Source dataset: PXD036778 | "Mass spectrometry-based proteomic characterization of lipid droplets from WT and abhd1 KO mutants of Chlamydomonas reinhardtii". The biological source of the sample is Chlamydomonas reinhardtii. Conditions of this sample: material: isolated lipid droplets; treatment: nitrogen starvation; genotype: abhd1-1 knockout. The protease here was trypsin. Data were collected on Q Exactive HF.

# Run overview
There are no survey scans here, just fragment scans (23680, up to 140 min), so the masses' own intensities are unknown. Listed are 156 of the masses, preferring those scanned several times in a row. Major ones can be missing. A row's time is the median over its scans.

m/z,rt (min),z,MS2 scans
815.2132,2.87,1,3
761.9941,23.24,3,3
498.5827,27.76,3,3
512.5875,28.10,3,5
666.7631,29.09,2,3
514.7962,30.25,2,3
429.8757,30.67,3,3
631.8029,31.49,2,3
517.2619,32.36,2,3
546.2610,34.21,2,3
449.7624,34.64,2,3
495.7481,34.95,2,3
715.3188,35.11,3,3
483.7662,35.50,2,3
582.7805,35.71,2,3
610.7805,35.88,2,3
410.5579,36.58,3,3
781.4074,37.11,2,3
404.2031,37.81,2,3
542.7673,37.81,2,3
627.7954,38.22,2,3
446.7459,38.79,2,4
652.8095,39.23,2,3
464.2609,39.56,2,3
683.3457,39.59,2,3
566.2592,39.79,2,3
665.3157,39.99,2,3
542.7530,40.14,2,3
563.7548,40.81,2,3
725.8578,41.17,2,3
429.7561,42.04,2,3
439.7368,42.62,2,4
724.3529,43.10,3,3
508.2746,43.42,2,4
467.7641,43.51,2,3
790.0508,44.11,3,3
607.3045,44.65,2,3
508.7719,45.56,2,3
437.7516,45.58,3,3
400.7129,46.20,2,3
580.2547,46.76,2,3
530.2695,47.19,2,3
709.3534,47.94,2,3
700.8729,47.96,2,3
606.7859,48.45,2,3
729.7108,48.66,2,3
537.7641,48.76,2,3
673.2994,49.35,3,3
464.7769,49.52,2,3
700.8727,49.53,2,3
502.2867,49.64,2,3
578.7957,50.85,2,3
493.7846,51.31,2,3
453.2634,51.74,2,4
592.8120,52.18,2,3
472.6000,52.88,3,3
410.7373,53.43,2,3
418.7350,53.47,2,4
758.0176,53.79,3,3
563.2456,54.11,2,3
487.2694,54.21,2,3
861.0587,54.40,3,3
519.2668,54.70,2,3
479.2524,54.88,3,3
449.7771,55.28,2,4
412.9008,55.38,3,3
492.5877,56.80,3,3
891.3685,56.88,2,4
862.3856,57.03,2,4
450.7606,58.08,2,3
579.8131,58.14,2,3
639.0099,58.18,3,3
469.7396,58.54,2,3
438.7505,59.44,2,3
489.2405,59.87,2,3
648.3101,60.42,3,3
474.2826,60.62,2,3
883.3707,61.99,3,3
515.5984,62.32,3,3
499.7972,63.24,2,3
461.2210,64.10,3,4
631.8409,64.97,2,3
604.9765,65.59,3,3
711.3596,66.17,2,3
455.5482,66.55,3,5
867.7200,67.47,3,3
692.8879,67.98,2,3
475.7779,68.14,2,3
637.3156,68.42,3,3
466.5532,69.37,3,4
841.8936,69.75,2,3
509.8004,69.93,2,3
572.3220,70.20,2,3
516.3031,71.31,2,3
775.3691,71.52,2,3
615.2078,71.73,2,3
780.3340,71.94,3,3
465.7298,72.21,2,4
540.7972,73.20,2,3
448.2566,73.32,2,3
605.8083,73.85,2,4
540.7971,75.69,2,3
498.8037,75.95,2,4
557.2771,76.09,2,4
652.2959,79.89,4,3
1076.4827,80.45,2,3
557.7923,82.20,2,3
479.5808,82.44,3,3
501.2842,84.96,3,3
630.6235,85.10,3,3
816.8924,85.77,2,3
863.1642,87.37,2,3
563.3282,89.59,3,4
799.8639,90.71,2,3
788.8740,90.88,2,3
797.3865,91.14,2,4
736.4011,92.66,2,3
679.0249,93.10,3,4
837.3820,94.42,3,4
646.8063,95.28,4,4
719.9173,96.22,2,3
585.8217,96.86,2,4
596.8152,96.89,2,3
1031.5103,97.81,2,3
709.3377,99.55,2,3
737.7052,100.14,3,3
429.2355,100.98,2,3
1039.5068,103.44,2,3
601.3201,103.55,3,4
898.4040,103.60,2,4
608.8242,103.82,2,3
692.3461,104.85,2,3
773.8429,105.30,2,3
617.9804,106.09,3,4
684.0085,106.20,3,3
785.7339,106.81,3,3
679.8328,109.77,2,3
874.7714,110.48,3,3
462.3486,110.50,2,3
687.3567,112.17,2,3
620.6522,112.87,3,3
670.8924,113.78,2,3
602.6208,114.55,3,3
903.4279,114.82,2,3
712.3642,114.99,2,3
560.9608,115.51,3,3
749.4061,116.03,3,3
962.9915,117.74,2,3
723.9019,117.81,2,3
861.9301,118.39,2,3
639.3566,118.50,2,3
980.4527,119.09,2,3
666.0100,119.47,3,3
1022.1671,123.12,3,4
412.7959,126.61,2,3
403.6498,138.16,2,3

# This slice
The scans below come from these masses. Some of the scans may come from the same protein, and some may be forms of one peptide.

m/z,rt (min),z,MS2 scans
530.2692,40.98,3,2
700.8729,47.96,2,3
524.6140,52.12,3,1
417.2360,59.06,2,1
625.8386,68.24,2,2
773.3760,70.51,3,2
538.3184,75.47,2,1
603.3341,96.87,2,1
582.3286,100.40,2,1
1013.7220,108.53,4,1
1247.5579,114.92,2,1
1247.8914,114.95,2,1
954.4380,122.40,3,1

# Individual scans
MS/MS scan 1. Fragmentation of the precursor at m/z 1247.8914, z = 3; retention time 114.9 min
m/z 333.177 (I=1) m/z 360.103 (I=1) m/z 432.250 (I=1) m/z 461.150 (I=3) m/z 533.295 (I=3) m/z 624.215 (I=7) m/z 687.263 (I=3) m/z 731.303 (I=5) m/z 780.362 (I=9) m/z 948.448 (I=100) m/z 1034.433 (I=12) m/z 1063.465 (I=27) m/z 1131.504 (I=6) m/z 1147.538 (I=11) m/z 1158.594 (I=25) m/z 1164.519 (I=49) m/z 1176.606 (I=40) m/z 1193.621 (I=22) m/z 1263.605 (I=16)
Assigned peaks:
333.177 y3
360.103 internal DED
432.250 y4
461.150 internal TDED
533.295 y5
780.362 y7
948.448 y9
1034.433 b10
1063.465 y10
1147.538 b11
1164.519 y11
1263.605 y12
Assignment: EASEGEM(+15.99)KGVLAYTDEDVVSSDFVTDPASC(+57.02)TVDAK as its M+3 isotope (prob. 90%)

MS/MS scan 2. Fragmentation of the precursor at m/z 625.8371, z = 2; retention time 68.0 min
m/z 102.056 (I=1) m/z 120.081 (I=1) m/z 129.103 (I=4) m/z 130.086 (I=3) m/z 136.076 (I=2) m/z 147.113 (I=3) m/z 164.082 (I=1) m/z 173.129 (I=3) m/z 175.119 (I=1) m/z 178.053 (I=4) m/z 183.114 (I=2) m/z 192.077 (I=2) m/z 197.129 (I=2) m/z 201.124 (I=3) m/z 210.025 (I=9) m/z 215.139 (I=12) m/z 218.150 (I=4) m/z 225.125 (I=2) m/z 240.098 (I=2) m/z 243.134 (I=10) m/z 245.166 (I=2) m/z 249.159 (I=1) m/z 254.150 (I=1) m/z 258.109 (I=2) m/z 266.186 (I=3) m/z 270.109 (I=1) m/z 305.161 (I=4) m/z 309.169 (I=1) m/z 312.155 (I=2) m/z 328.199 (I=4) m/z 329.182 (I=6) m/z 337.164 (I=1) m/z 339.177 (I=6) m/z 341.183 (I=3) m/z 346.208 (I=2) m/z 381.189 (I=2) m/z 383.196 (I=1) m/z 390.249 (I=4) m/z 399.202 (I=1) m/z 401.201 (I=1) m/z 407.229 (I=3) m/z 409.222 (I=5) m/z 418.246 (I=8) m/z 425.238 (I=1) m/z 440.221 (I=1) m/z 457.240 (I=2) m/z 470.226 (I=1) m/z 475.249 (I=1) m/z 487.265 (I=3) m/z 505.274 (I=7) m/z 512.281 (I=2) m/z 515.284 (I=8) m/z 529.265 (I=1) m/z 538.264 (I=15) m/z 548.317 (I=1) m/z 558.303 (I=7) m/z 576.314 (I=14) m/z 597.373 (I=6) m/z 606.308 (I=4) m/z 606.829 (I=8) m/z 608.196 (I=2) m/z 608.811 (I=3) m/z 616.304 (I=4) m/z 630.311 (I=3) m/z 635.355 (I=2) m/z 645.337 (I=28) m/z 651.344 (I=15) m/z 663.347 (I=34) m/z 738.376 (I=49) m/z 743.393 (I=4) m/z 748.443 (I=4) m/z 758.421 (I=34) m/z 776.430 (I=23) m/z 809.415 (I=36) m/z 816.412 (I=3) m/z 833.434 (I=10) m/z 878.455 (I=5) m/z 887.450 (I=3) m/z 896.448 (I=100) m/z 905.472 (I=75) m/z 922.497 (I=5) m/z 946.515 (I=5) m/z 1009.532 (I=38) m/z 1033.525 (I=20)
Assigned peaks:
129.103 y1-H2O
130.086 y1-NH3
147.113 y1
201.124 y2-NH3
218.150 y2
240.098 b2
328.199 y3-H2O
329.182 y3-NH3
346.208 y3
457.240 y4-NH3
758.421 y7
887.450 b8-H2O
905.472 b8
1033.525 b9
Assignment: (-17.03)-QQRPARGQQAK (prob. 30%)

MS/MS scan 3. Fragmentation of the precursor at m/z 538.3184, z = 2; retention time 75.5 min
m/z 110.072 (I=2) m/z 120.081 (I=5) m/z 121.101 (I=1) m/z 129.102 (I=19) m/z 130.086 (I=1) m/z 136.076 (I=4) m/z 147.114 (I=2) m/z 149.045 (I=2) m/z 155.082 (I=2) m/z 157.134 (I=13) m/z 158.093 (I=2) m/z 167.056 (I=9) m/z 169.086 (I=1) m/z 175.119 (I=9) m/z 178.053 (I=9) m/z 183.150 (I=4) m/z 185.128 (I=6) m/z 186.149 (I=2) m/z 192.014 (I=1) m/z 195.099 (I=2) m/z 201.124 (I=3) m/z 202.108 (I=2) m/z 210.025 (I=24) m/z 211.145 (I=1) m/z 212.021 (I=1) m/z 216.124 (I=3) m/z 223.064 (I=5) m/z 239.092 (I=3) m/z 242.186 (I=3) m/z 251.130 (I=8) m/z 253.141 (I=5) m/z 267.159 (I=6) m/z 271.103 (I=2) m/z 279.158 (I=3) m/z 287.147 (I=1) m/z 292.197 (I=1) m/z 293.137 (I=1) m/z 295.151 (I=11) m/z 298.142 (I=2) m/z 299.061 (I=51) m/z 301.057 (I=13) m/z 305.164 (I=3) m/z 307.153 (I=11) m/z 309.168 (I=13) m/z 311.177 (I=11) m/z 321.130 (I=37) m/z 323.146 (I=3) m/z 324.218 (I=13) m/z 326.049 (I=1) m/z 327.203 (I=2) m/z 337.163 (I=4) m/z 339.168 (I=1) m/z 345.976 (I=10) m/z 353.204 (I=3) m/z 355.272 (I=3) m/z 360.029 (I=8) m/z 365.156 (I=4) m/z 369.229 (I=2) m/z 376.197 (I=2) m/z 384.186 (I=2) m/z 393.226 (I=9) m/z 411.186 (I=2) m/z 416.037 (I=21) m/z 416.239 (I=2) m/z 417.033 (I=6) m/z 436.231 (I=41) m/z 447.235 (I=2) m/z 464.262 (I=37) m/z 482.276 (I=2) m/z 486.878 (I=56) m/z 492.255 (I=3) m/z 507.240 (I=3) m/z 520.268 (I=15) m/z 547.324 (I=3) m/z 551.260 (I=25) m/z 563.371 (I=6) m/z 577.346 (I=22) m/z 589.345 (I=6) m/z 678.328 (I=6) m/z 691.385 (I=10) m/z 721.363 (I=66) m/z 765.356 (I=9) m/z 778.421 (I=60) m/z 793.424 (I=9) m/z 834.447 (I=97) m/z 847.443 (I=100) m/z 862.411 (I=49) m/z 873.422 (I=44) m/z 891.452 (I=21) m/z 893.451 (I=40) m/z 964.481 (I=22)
Assigned peaks:
120.081 F immonium
158.093 y1-NH3
175.119 y1
242.186 b2
355.272 b3
436.231 y4
551.260 y5
721.363 y7
834.447 y8
Assignment: IKIGIN(+0.98)GFGR (prob. 95%)

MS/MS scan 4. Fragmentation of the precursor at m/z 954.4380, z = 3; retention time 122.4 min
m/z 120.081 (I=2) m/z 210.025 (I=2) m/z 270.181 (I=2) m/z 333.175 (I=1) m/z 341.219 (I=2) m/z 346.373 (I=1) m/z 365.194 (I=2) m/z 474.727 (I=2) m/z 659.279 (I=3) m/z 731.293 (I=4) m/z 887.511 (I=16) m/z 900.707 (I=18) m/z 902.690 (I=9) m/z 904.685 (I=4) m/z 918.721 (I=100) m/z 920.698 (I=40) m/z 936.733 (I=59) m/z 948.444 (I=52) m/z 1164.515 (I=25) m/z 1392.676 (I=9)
Assigned peaks:
120.081 F immonium
270.181 b3
333.175 y3
341.219 b4
474.727 y9²⁺
948.444 y9
1164.515 y11
Assignment: GVLAYTDEDVVSSDFVTDPASC(+57.02)TVDAK (prob. 60%)

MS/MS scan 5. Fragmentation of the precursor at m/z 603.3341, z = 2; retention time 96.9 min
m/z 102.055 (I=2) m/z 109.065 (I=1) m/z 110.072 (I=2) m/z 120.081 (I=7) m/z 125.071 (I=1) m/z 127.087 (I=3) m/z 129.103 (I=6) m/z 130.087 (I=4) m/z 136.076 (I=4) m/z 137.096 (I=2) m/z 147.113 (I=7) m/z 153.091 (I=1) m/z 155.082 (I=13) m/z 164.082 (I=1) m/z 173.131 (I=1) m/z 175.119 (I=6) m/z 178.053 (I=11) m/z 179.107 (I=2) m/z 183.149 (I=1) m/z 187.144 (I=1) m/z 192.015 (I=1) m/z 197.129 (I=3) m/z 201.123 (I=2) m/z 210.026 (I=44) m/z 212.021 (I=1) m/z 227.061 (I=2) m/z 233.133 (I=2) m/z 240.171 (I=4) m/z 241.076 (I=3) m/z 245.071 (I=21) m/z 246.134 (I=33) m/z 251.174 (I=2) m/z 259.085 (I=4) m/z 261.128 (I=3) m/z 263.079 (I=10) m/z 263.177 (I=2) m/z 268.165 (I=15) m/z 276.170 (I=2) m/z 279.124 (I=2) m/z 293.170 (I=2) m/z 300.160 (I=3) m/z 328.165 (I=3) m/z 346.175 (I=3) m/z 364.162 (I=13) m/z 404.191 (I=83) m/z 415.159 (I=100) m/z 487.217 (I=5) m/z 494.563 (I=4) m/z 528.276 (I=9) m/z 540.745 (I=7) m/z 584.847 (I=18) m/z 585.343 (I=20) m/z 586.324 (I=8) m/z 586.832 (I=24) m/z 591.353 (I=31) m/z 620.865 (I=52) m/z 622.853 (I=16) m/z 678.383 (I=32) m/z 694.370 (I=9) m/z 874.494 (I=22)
Assigned peaks:
120.081 F immonium
127.087 a2
129.103 y1-H2O
130.087 y1-NH3
147.113 y1
155.082 b2
240.171 a3
268.165 b3
591.353 y5
678.383 y6
694.370 b7-H2O
Assignment: (+26.02)-AGIM(+15.99)LSPTFVK (prob. 85%)

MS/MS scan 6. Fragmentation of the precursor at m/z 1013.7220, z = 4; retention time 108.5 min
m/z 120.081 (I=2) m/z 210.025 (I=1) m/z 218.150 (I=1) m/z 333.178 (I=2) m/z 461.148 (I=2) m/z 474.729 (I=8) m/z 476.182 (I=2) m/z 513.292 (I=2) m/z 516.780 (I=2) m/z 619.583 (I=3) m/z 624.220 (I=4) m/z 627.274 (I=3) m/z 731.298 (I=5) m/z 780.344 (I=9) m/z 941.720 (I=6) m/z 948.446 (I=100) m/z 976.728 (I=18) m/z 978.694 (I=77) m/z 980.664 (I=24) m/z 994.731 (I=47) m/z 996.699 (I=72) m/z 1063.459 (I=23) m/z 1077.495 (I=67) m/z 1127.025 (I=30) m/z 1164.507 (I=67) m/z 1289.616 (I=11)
Assigned peaks:
120.081 F immonium
218.150 y2
333.178 y3
461.148 internal TDED
474.729 y9²⁺
476.182 internal C(+57.02)TVD
780.344 y7
948.446 y9
1063.459 y10
1077.495 b20²⁺
1127.025 b21²⁺
1164.507 y11
Assignment: ALKEASEGEM(+15.99)KGVLAYTDEDVVSSDFVTDPASC(+57.02)TVDAK as its M+1 isotope (prob. 60%)

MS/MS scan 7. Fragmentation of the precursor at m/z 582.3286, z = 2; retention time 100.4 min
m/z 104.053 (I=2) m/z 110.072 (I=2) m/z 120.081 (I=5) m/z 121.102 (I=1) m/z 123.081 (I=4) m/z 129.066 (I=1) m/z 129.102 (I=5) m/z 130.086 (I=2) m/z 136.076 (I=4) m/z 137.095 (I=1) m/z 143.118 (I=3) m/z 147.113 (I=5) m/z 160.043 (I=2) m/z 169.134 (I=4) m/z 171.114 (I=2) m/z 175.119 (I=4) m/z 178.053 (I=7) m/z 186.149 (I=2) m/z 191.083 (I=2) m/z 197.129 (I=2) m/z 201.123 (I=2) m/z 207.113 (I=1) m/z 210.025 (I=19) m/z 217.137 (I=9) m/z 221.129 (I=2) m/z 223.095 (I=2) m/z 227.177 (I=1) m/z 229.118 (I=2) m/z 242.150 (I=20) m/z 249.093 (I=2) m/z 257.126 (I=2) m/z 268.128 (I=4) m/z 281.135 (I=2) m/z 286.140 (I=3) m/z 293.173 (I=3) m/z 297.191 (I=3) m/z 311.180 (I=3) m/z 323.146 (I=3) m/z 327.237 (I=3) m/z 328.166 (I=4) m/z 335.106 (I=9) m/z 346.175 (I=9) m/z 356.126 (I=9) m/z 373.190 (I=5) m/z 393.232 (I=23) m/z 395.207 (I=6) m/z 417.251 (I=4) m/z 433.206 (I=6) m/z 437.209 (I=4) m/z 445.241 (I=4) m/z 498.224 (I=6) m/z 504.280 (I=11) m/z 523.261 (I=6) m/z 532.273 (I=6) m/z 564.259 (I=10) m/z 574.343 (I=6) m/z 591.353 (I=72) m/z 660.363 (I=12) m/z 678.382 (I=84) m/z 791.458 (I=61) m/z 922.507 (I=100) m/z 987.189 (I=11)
Against scan 5, the neutral mass is about 42.01 Da lighter. Recurring here: that scan's y1, y5 and y6.
Assigned peaks:
104.053 M immonium
120.081 F immonium
129.066 b2
129.102 y1-H2O
130.086 y1-NH3
143.118 internal GI-CO
147.113 y1
171.114 internal GI
201.123 internal LS
242.150 b3
268.128 internal SPT-H2O
286.140 internal SPT
328.166 internal PTF-H2O
346.175 internal PTF
373.190 b4
433.206 internal SPTF
445.241 internal PTFV
591.353 y5
678.382 y6
922.507 y8
Assignment: AGIMLSPTFVK (prob. 99%)

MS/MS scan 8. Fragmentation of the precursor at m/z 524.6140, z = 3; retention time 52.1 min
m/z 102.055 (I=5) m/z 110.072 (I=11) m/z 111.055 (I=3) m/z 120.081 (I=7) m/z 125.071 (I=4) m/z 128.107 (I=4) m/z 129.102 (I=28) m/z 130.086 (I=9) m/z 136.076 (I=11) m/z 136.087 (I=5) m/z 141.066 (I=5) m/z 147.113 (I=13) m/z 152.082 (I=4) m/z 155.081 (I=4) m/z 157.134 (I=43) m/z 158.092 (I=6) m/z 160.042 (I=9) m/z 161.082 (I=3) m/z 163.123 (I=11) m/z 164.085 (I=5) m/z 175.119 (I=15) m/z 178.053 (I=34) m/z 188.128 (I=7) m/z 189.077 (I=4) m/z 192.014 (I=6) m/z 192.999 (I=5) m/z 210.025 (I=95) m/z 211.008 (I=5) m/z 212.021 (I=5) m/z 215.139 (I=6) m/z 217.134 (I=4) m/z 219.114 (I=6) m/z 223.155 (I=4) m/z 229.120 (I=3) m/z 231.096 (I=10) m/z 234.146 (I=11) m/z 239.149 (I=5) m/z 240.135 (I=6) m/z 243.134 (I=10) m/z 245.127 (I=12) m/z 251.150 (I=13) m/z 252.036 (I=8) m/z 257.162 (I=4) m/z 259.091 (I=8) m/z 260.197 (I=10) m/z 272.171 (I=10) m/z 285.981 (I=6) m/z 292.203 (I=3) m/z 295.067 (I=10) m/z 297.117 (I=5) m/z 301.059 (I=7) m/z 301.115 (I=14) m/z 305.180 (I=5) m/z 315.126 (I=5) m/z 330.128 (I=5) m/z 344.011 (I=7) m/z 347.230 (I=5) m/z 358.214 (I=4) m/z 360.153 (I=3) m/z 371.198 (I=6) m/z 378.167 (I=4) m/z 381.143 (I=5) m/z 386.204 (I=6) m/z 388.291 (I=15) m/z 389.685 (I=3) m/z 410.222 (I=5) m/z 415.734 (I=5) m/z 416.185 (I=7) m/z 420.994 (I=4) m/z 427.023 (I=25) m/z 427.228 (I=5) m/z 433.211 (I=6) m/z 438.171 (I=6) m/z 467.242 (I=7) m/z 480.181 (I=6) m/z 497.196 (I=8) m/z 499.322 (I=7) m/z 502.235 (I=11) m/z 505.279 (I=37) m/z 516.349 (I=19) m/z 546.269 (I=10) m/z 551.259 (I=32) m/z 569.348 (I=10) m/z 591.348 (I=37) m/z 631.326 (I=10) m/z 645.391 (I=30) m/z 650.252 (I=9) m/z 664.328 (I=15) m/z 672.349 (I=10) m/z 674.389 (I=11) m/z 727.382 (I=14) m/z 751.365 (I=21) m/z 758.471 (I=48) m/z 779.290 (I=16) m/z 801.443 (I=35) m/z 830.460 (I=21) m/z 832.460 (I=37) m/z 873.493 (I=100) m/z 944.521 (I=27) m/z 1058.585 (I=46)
Assigned peaks:
102.055 E immonium
129.102 y1-H2O
130.086 y1-NH3
147.113 y1
157.134 a2
260.197 y2
301.115 internal NAD
330.128 internal EEA
386.204 internal EQK
388.291 y3
499.322 y4-NH3
516.349 y4
645.391 y5
758.471 y6
873.493 y7
1058.585 y9
Assignment: ALEEANADLEQKIK (prob. 99%)

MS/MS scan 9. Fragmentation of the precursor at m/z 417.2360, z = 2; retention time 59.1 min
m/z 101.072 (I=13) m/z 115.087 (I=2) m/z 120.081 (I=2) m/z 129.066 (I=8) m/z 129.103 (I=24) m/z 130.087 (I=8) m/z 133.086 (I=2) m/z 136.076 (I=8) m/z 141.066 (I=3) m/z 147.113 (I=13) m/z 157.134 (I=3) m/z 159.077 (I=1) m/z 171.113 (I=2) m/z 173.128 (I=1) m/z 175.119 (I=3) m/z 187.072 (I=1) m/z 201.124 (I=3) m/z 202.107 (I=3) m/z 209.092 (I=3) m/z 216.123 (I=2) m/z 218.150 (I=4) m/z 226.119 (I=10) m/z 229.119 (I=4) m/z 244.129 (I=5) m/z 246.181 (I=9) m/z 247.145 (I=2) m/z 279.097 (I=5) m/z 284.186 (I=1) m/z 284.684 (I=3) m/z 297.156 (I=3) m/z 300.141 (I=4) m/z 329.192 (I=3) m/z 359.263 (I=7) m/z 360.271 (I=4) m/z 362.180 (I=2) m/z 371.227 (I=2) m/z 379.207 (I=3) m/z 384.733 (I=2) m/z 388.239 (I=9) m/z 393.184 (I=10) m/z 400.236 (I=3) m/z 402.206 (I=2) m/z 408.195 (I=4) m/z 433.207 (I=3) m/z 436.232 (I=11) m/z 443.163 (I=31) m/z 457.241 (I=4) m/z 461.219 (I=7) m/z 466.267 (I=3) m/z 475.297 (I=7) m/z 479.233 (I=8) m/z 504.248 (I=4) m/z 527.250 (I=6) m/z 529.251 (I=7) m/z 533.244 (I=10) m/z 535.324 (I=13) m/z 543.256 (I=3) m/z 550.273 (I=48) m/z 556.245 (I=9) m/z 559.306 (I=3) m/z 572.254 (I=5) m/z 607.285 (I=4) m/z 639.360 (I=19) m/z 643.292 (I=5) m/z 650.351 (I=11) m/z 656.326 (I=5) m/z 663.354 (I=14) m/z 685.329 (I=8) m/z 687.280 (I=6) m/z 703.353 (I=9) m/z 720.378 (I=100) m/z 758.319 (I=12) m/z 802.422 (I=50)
Assigned peaks:
120.081 F immonium
171.113 b2
175.119 y1
362.180 y3-NH3
379.207 y3
436.232 y4
533.244 y5-NH3
550.273 y5
663.354 y6
703.353 y7-NH3
720.378 y7
Assignment: IGINGFGR (prob. 99%)

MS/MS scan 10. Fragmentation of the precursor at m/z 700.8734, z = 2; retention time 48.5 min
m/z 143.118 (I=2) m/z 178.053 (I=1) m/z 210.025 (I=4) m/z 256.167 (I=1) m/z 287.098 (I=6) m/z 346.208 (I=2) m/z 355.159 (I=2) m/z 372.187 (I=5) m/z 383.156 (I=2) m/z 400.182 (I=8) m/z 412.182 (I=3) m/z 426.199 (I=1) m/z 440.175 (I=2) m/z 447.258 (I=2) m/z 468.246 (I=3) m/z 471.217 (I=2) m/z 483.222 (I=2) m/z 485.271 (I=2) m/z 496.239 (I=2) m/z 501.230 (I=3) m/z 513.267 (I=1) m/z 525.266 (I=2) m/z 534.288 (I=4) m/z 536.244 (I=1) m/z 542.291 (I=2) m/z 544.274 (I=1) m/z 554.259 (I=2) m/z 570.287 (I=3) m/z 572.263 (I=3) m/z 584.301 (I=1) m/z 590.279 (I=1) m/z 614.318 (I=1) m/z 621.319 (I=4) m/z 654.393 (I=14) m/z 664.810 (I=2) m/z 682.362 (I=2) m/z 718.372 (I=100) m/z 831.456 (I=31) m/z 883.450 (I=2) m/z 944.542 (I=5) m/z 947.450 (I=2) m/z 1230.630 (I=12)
Assigned peaks:
143.118 a2
287.098 internal N(+0.98)GN
346.208 y4
400.182 internal N(+0.98)GNI
440.175 b5-NH3
447.258 y5
501.230 internal PSSTGA
534.288 y6
542.291 a6
570.287 b6
621.319 y7
718.372 y8
831.456 y9
944.542 y10
1230.630 y13
Assignment: AVN(+0.98)GNIIPSSTGAAK (prob. 90%) / AVNGN(+0.98)IIPSSTGAAK (prob. 5%)
Too few site-determining ions to place the modification firmly.

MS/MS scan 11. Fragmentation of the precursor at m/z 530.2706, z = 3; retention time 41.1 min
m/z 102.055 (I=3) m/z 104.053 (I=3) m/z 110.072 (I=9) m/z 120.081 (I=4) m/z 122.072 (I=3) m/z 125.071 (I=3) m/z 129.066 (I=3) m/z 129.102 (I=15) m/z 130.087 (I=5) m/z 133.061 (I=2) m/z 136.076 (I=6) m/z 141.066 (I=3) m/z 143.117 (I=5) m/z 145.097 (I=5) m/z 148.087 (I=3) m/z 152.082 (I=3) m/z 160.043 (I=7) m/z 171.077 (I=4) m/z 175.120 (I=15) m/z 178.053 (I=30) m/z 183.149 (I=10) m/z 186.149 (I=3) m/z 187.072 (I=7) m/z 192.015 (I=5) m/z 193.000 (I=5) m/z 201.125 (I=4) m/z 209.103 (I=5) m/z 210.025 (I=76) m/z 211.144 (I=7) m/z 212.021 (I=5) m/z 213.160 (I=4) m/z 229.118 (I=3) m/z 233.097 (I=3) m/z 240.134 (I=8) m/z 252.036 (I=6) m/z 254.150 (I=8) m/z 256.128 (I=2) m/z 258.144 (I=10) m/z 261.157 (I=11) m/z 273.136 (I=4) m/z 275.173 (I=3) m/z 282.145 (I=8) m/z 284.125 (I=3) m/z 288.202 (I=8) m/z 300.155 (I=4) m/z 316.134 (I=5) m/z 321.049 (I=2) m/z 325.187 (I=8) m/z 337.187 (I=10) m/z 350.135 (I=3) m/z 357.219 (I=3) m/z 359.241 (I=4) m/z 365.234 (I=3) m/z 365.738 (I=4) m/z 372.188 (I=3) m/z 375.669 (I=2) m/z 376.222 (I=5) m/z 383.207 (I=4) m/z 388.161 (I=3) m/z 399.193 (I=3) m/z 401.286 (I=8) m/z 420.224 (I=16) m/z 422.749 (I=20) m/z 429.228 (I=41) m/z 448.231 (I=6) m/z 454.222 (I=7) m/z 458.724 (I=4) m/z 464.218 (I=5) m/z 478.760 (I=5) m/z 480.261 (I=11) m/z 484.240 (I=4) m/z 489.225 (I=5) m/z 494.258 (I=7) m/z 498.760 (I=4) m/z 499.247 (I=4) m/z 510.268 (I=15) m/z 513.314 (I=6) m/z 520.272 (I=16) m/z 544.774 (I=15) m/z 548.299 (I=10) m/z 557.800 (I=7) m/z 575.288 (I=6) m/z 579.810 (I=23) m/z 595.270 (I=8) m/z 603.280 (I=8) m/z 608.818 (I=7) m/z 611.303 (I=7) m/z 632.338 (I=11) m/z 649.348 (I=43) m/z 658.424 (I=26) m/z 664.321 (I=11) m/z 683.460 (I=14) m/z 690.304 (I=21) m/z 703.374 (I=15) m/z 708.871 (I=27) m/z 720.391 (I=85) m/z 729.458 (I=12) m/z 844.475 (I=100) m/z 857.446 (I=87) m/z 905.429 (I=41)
Assigned peaks:
102.055 a1
104.053 M immonium
110.072 H immonium
129.102 y1-H2O
130.087 y1-NH3
187.072 b2
258.144 y2-NH3
275.173 y2
282.145 b3-H2O
300.155 b3
376.222 y3
420.224 y8-H2O²⁺
429.228 y8²⁺
478.760 y9²⁺
520.272 y10-H2O²⁺
548.299 y5
579.810 y11²⁺
649.348 y6
703.374 y7-NH3
720.391 y7
857.446 y8
Assignment: EGLMTTVHATTATQK (prob. 99%)

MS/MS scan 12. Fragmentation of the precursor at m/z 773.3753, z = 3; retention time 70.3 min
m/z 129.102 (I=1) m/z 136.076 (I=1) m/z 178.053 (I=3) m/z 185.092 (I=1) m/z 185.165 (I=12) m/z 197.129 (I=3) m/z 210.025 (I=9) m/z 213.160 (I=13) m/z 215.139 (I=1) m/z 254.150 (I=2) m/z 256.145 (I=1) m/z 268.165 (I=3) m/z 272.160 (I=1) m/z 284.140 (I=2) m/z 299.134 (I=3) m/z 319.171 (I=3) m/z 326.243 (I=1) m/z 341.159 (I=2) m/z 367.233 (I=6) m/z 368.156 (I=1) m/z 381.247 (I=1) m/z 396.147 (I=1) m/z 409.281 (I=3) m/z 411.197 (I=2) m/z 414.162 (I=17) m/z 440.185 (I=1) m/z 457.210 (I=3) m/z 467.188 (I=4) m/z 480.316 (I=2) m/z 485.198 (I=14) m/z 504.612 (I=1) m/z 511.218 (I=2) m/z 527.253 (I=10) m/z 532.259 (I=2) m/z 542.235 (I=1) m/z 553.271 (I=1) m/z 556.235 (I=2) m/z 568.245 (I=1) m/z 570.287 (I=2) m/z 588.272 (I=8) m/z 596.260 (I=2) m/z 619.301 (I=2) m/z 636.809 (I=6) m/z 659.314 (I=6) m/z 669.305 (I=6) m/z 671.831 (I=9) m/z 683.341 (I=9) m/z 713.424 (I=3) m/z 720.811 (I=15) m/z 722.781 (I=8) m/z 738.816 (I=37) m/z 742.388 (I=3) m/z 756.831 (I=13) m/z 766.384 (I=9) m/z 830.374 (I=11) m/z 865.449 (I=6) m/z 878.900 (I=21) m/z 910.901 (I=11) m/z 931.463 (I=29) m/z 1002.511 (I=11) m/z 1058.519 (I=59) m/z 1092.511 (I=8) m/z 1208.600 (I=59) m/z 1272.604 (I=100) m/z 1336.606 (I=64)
Assigned peaks:
129.102 y1-H2O
136.076 Y immonium
185.165 a2
213.160 b2
326.243 b3
409.281 b4-H2O
414.162 internal PSND
480.316 b5-H2O
485.198 internal PSNDA
527.253 y4
683.341 y6
766.384 y7-CH4SO
830.374 y7
865.449 y8-CH4SO
878.900 y16-CH4SO²⁺
910.901 y16²⁺
1092.511 y9
1208.600 b12-H2O
1272.604 y11-CH4SO
1336.606 y11
Assignment: VIITAPSNDAPM(+15.99)YVM(+15.99)GVNHEK (prob. 90%)
Likely also present: GGSPWGAGTLAGPDGSR (2+, m/z 771.87): b4 299.134, y3 319.171, b6 542.235, y6 588.272, y12 1058.519

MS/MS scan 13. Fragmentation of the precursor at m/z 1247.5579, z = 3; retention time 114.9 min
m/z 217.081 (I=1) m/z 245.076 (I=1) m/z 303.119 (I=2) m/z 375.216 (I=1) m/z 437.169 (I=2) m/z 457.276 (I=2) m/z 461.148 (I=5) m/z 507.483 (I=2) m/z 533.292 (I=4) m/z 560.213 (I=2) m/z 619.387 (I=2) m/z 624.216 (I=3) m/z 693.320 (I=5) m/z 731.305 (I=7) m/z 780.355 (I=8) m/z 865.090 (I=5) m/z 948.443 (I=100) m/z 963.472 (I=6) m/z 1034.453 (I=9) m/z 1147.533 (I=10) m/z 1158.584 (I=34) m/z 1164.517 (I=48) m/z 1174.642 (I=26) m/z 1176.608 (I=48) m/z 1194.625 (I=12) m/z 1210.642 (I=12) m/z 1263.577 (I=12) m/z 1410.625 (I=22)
Assigned peaks:
217.081 internal SE
245.076 internal DE
437.169 internal SSDF
461.148 internal TDED
533.292 y5
693.320 y6
780.355 y7
948.443 y9
1034.453 b10
1147.533 b11
1164.517 y11
1263.577 y12
Assignment: EASEGEM(+15.99)KGVLAYTDEDVVSSDFVTDPASC(+57.02)TVDAK as its M+2 isotope (prob. 60%)

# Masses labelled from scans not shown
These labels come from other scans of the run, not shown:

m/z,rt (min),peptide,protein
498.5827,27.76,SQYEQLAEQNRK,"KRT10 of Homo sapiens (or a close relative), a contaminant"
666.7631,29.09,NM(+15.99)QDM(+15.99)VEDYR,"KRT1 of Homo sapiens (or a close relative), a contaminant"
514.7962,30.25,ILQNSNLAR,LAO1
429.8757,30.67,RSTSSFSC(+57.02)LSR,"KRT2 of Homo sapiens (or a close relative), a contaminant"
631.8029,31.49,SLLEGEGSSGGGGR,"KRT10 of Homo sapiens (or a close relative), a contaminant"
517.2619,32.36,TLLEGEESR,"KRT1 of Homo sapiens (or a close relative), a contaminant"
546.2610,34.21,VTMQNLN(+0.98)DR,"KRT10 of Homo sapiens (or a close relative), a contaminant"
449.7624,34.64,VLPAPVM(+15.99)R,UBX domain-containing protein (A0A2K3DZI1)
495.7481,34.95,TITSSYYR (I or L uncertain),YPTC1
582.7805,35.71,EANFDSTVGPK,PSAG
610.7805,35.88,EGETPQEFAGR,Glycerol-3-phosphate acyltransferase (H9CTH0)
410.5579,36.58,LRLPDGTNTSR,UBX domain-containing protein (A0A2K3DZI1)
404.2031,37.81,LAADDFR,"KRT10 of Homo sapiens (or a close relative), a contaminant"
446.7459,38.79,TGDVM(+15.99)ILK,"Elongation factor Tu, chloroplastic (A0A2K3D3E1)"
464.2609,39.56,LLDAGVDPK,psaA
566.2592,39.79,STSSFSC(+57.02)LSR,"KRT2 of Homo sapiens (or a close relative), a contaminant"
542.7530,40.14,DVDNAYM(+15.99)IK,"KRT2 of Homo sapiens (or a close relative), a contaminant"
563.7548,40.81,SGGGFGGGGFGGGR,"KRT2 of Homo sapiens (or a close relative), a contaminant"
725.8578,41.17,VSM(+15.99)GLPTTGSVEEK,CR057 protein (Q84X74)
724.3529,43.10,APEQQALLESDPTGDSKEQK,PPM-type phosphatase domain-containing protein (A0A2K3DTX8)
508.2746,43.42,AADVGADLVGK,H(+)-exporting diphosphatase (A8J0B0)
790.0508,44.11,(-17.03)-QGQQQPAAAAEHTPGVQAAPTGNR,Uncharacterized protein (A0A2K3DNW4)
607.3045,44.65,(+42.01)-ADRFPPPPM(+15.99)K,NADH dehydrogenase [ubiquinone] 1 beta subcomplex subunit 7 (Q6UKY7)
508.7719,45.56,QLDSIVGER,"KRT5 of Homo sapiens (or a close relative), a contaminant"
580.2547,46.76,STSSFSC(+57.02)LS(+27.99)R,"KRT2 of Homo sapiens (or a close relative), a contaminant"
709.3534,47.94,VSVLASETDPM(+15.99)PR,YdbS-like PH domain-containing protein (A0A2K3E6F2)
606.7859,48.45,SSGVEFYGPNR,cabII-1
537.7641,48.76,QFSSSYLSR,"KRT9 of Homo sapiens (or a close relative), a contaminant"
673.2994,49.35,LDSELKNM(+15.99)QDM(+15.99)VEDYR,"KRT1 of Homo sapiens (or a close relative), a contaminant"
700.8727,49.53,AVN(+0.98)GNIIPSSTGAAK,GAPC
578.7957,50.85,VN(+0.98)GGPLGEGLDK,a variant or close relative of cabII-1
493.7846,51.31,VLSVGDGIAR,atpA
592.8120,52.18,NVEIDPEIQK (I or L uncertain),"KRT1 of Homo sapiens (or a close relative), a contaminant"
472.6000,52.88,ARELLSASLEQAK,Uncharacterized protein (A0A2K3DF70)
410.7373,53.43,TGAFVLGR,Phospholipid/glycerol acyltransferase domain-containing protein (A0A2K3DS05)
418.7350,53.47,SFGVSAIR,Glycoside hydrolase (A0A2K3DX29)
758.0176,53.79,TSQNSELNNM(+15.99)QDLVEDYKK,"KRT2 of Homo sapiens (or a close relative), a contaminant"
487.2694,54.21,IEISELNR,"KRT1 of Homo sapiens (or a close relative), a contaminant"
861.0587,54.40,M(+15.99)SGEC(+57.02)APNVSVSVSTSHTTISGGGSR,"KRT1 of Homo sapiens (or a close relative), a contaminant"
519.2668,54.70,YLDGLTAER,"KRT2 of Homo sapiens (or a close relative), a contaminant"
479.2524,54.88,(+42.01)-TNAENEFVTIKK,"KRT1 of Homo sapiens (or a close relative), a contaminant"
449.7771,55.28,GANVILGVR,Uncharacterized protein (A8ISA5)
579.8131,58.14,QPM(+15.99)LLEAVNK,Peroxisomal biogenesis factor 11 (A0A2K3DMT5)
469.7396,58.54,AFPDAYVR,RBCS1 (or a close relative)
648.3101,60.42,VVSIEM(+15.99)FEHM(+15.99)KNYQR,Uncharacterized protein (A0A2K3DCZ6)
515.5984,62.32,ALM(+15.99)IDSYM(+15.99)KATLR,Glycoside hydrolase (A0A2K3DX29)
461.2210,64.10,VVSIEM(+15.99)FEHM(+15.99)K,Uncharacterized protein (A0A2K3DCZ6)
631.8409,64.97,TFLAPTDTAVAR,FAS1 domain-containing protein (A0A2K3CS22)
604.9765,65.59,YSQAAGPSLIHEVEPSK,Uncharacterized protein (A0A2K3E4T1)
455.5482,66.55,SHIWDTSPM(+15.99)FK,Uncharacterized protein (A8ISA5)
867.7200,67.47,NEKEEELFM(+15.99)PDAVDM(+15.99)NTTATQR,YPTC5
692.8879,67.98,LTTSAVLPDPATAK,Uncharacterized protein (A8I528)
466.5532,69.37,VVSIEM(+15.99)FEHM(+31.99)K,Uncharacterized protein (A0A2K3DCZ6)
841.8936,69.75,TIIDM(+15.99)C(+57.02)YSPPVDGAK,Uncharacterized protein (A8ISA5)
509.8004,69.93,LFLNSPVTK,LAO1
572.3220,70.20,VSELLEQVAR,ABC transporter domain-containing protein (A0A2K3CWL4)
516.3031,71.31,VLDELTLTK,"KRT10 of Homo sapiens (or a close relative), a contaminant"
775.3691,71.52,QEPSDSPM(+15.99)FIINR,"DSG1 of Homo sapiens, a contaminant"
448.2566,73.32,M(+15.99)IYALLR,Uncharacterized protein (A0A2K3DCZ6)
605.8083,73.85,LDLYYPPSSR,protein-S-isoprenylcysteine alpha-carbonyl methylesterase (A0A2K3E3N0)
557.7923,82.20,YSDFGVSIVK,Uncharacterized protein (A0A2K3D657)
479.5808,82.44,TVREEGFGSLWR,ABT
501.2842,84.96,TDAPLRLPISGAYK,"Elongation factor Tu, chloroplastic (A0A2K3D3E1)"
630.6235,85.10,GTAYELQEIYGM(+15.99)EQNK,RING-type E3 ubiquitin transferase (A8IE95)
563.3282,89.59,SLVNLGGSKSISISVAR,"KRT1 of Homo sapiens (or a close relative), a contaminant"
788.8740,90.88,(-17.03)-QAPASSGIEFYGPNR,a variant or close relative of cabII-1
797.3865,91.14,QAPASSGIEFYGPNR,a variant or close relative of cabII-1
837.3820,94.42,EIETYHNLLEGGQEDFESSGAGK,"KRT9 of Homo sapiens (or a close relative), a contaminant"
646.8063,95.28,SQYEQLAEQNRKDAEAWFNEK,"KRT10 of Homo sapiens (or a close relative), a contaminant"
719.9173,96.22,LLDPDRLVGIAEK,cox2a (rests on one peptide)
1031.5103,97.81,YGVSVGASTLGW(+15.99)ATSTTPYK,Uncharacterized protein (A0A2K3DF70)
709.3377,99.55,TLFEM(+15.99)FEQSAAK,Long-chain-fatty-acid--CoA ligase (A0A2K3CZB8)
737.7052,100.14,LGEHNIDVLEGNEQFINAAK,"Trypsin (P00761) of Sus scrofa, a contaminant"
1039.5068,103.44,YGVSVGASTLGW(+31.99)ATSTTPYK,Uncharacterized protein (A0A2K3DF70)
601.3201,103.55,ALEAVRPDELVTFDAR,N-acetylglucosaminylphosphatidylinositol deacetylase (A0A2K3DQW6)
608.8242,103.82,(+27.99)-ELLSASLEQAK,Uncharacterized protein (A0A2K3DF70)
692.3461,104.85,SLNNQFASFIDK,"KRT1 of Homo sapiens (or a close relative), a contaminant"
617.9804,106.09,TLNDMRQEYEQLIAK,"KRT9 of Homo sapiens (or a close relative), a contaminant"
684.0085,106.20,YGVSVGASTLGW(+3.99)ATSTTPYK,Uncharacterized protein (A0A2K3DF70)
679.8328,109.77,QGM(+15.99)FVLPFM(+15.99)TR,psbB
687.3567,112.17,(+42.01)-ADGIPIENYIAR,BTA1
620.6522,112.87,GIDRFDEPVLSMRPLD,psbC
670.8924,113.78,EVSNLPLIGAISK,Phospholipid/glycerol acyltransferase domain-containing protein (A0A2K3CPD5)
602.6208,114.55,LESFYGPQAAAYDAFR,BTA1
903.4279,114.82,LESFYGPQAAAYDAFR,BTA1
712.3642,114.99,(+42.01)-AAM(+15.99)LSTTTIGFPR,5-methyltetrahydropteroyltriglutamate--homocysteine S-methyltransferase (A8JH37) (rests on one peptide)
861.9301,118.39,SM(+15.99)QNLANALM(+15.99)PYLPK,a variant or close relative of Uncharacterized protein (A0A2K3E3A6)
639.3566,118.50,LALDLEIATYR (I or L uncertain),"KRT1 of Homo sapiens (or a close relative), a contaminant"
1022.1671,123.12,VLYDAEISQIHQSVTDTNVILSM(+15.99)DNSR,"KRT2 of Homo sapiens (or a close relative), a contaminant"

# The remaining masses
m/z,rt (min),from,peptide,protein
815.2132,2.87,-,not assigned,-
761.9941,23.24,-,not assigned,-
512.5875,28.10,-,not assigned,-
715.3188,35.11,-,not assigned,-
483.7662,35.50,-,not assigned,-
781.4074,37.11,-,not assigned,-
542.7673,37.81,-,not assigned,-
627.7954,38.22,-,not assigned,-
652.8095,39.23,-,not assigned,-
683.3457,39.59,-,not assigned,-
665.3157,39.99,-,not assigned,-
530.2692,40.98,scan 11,EGLMTTVHATTATQK,GAPC
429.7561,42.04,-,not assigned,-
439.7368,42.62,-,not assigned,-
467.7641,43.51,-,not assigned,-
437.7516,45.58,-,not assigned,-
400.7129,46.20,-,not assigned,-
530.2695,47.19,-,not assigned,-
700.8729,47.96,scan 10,AVN(+0.98)GNIIPSSTGAAK (site uncertain),GAPC
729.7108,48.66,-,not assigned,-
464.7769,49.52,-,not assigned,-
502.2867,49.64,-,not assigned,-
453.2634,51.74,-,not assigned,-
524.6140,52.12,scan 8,ALEEANADLEQKIK,-
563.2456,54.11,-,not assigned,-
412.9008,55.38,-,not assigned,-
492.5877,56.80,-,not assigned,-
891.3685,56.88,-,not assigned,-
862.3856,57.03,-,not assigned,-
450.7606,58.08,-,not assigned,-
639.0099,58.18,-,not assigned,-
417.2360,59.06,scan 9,IGINGFGR,GAPC
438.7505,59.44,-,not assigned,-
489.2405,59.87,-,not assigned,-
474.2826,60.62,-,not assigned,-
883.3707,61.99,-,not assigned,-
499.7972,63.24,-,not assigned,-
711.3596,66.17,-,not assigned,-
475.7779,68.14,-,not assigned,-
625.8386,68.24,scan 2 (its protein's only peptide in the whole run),(-17.03)-QQRPARGQQAK (only a guess),"PHD-type domain-containing protein (A0A2K3CR70), if the peptide is right (rests on one peptide)"
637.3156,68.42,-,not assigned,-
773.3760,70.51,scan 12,VIITAPSNDAPM(+15.99)YVM(+15.99)GVNHEK,GAPC
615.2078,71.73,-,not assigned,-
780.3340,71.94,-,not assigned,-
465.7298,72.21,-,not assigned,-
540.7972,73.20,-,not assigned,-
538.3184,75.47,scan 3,IKIGIN(+0.98)GFGR,GAPC
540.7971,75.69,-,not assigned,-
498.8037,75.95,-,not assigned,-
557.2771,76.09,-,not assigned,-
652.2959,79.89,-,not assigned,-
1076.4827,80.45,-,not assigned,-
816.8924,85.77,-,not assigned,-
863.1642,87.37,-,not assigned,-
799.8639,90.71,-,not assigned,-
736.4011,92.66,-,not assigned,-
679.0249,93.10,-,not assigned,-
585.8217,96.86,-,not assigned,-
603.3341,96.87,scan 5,(+26.02)-AGIM(+15.99)LSPTFVK,GAPC
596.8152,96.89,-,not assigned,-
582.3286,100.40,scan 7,AGIMLSPTFVK,GAPC
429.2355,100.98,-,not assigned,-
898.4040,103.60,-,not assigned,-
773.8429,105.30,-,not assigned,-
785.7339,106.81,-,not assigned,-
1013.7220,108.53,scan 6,ALKEASEGEM(+15.99)KGVLAYTDEDVVSSDFVTDPASC(+57.02)TVDAK as its M+1 isotope (uncertain),"GAPC, if the peptide is right"
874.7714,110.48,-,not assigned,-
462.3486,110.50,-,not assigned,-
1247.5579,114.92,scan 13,EASEGEM(+15.99)KGVLAYTDEDVVSSDFVTDPASC(+57.02)TVDAK as its M+2 isotope (uncertain),"GAPC, if the peptide is right"
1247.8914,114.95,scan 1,EASEGEM(+15.99)KGVLAYTDEDVVSSDFVTDPASC(+57.02)TVDAK as its M+3 isotope,GAPC
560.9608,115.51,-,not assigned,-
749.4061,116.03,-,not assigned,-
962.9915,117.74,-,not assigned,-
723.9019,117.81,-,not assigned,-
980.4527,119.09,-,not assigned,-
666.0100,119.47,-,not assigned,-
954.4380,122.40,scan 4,GVLAYTDEDVVSSDFVTDPASC(+57.02)TVDAK (uncertain),"GAPC, if the peptide is right"
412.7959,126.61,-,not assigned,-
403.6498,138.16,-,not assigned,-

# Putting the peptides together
- Scans 1, 3, 5, 7, 9, 10, 11 and 12: 7 peptides of Glyceraldehyde-3-phosphate dehydrogenase, cytosolic (GAPC, P49644). These scans cover residues 5-14, 120-140, 174-188, 203-217 and 266-311 of its 341 residues. Scans 4, 6 and 13 may belong here too.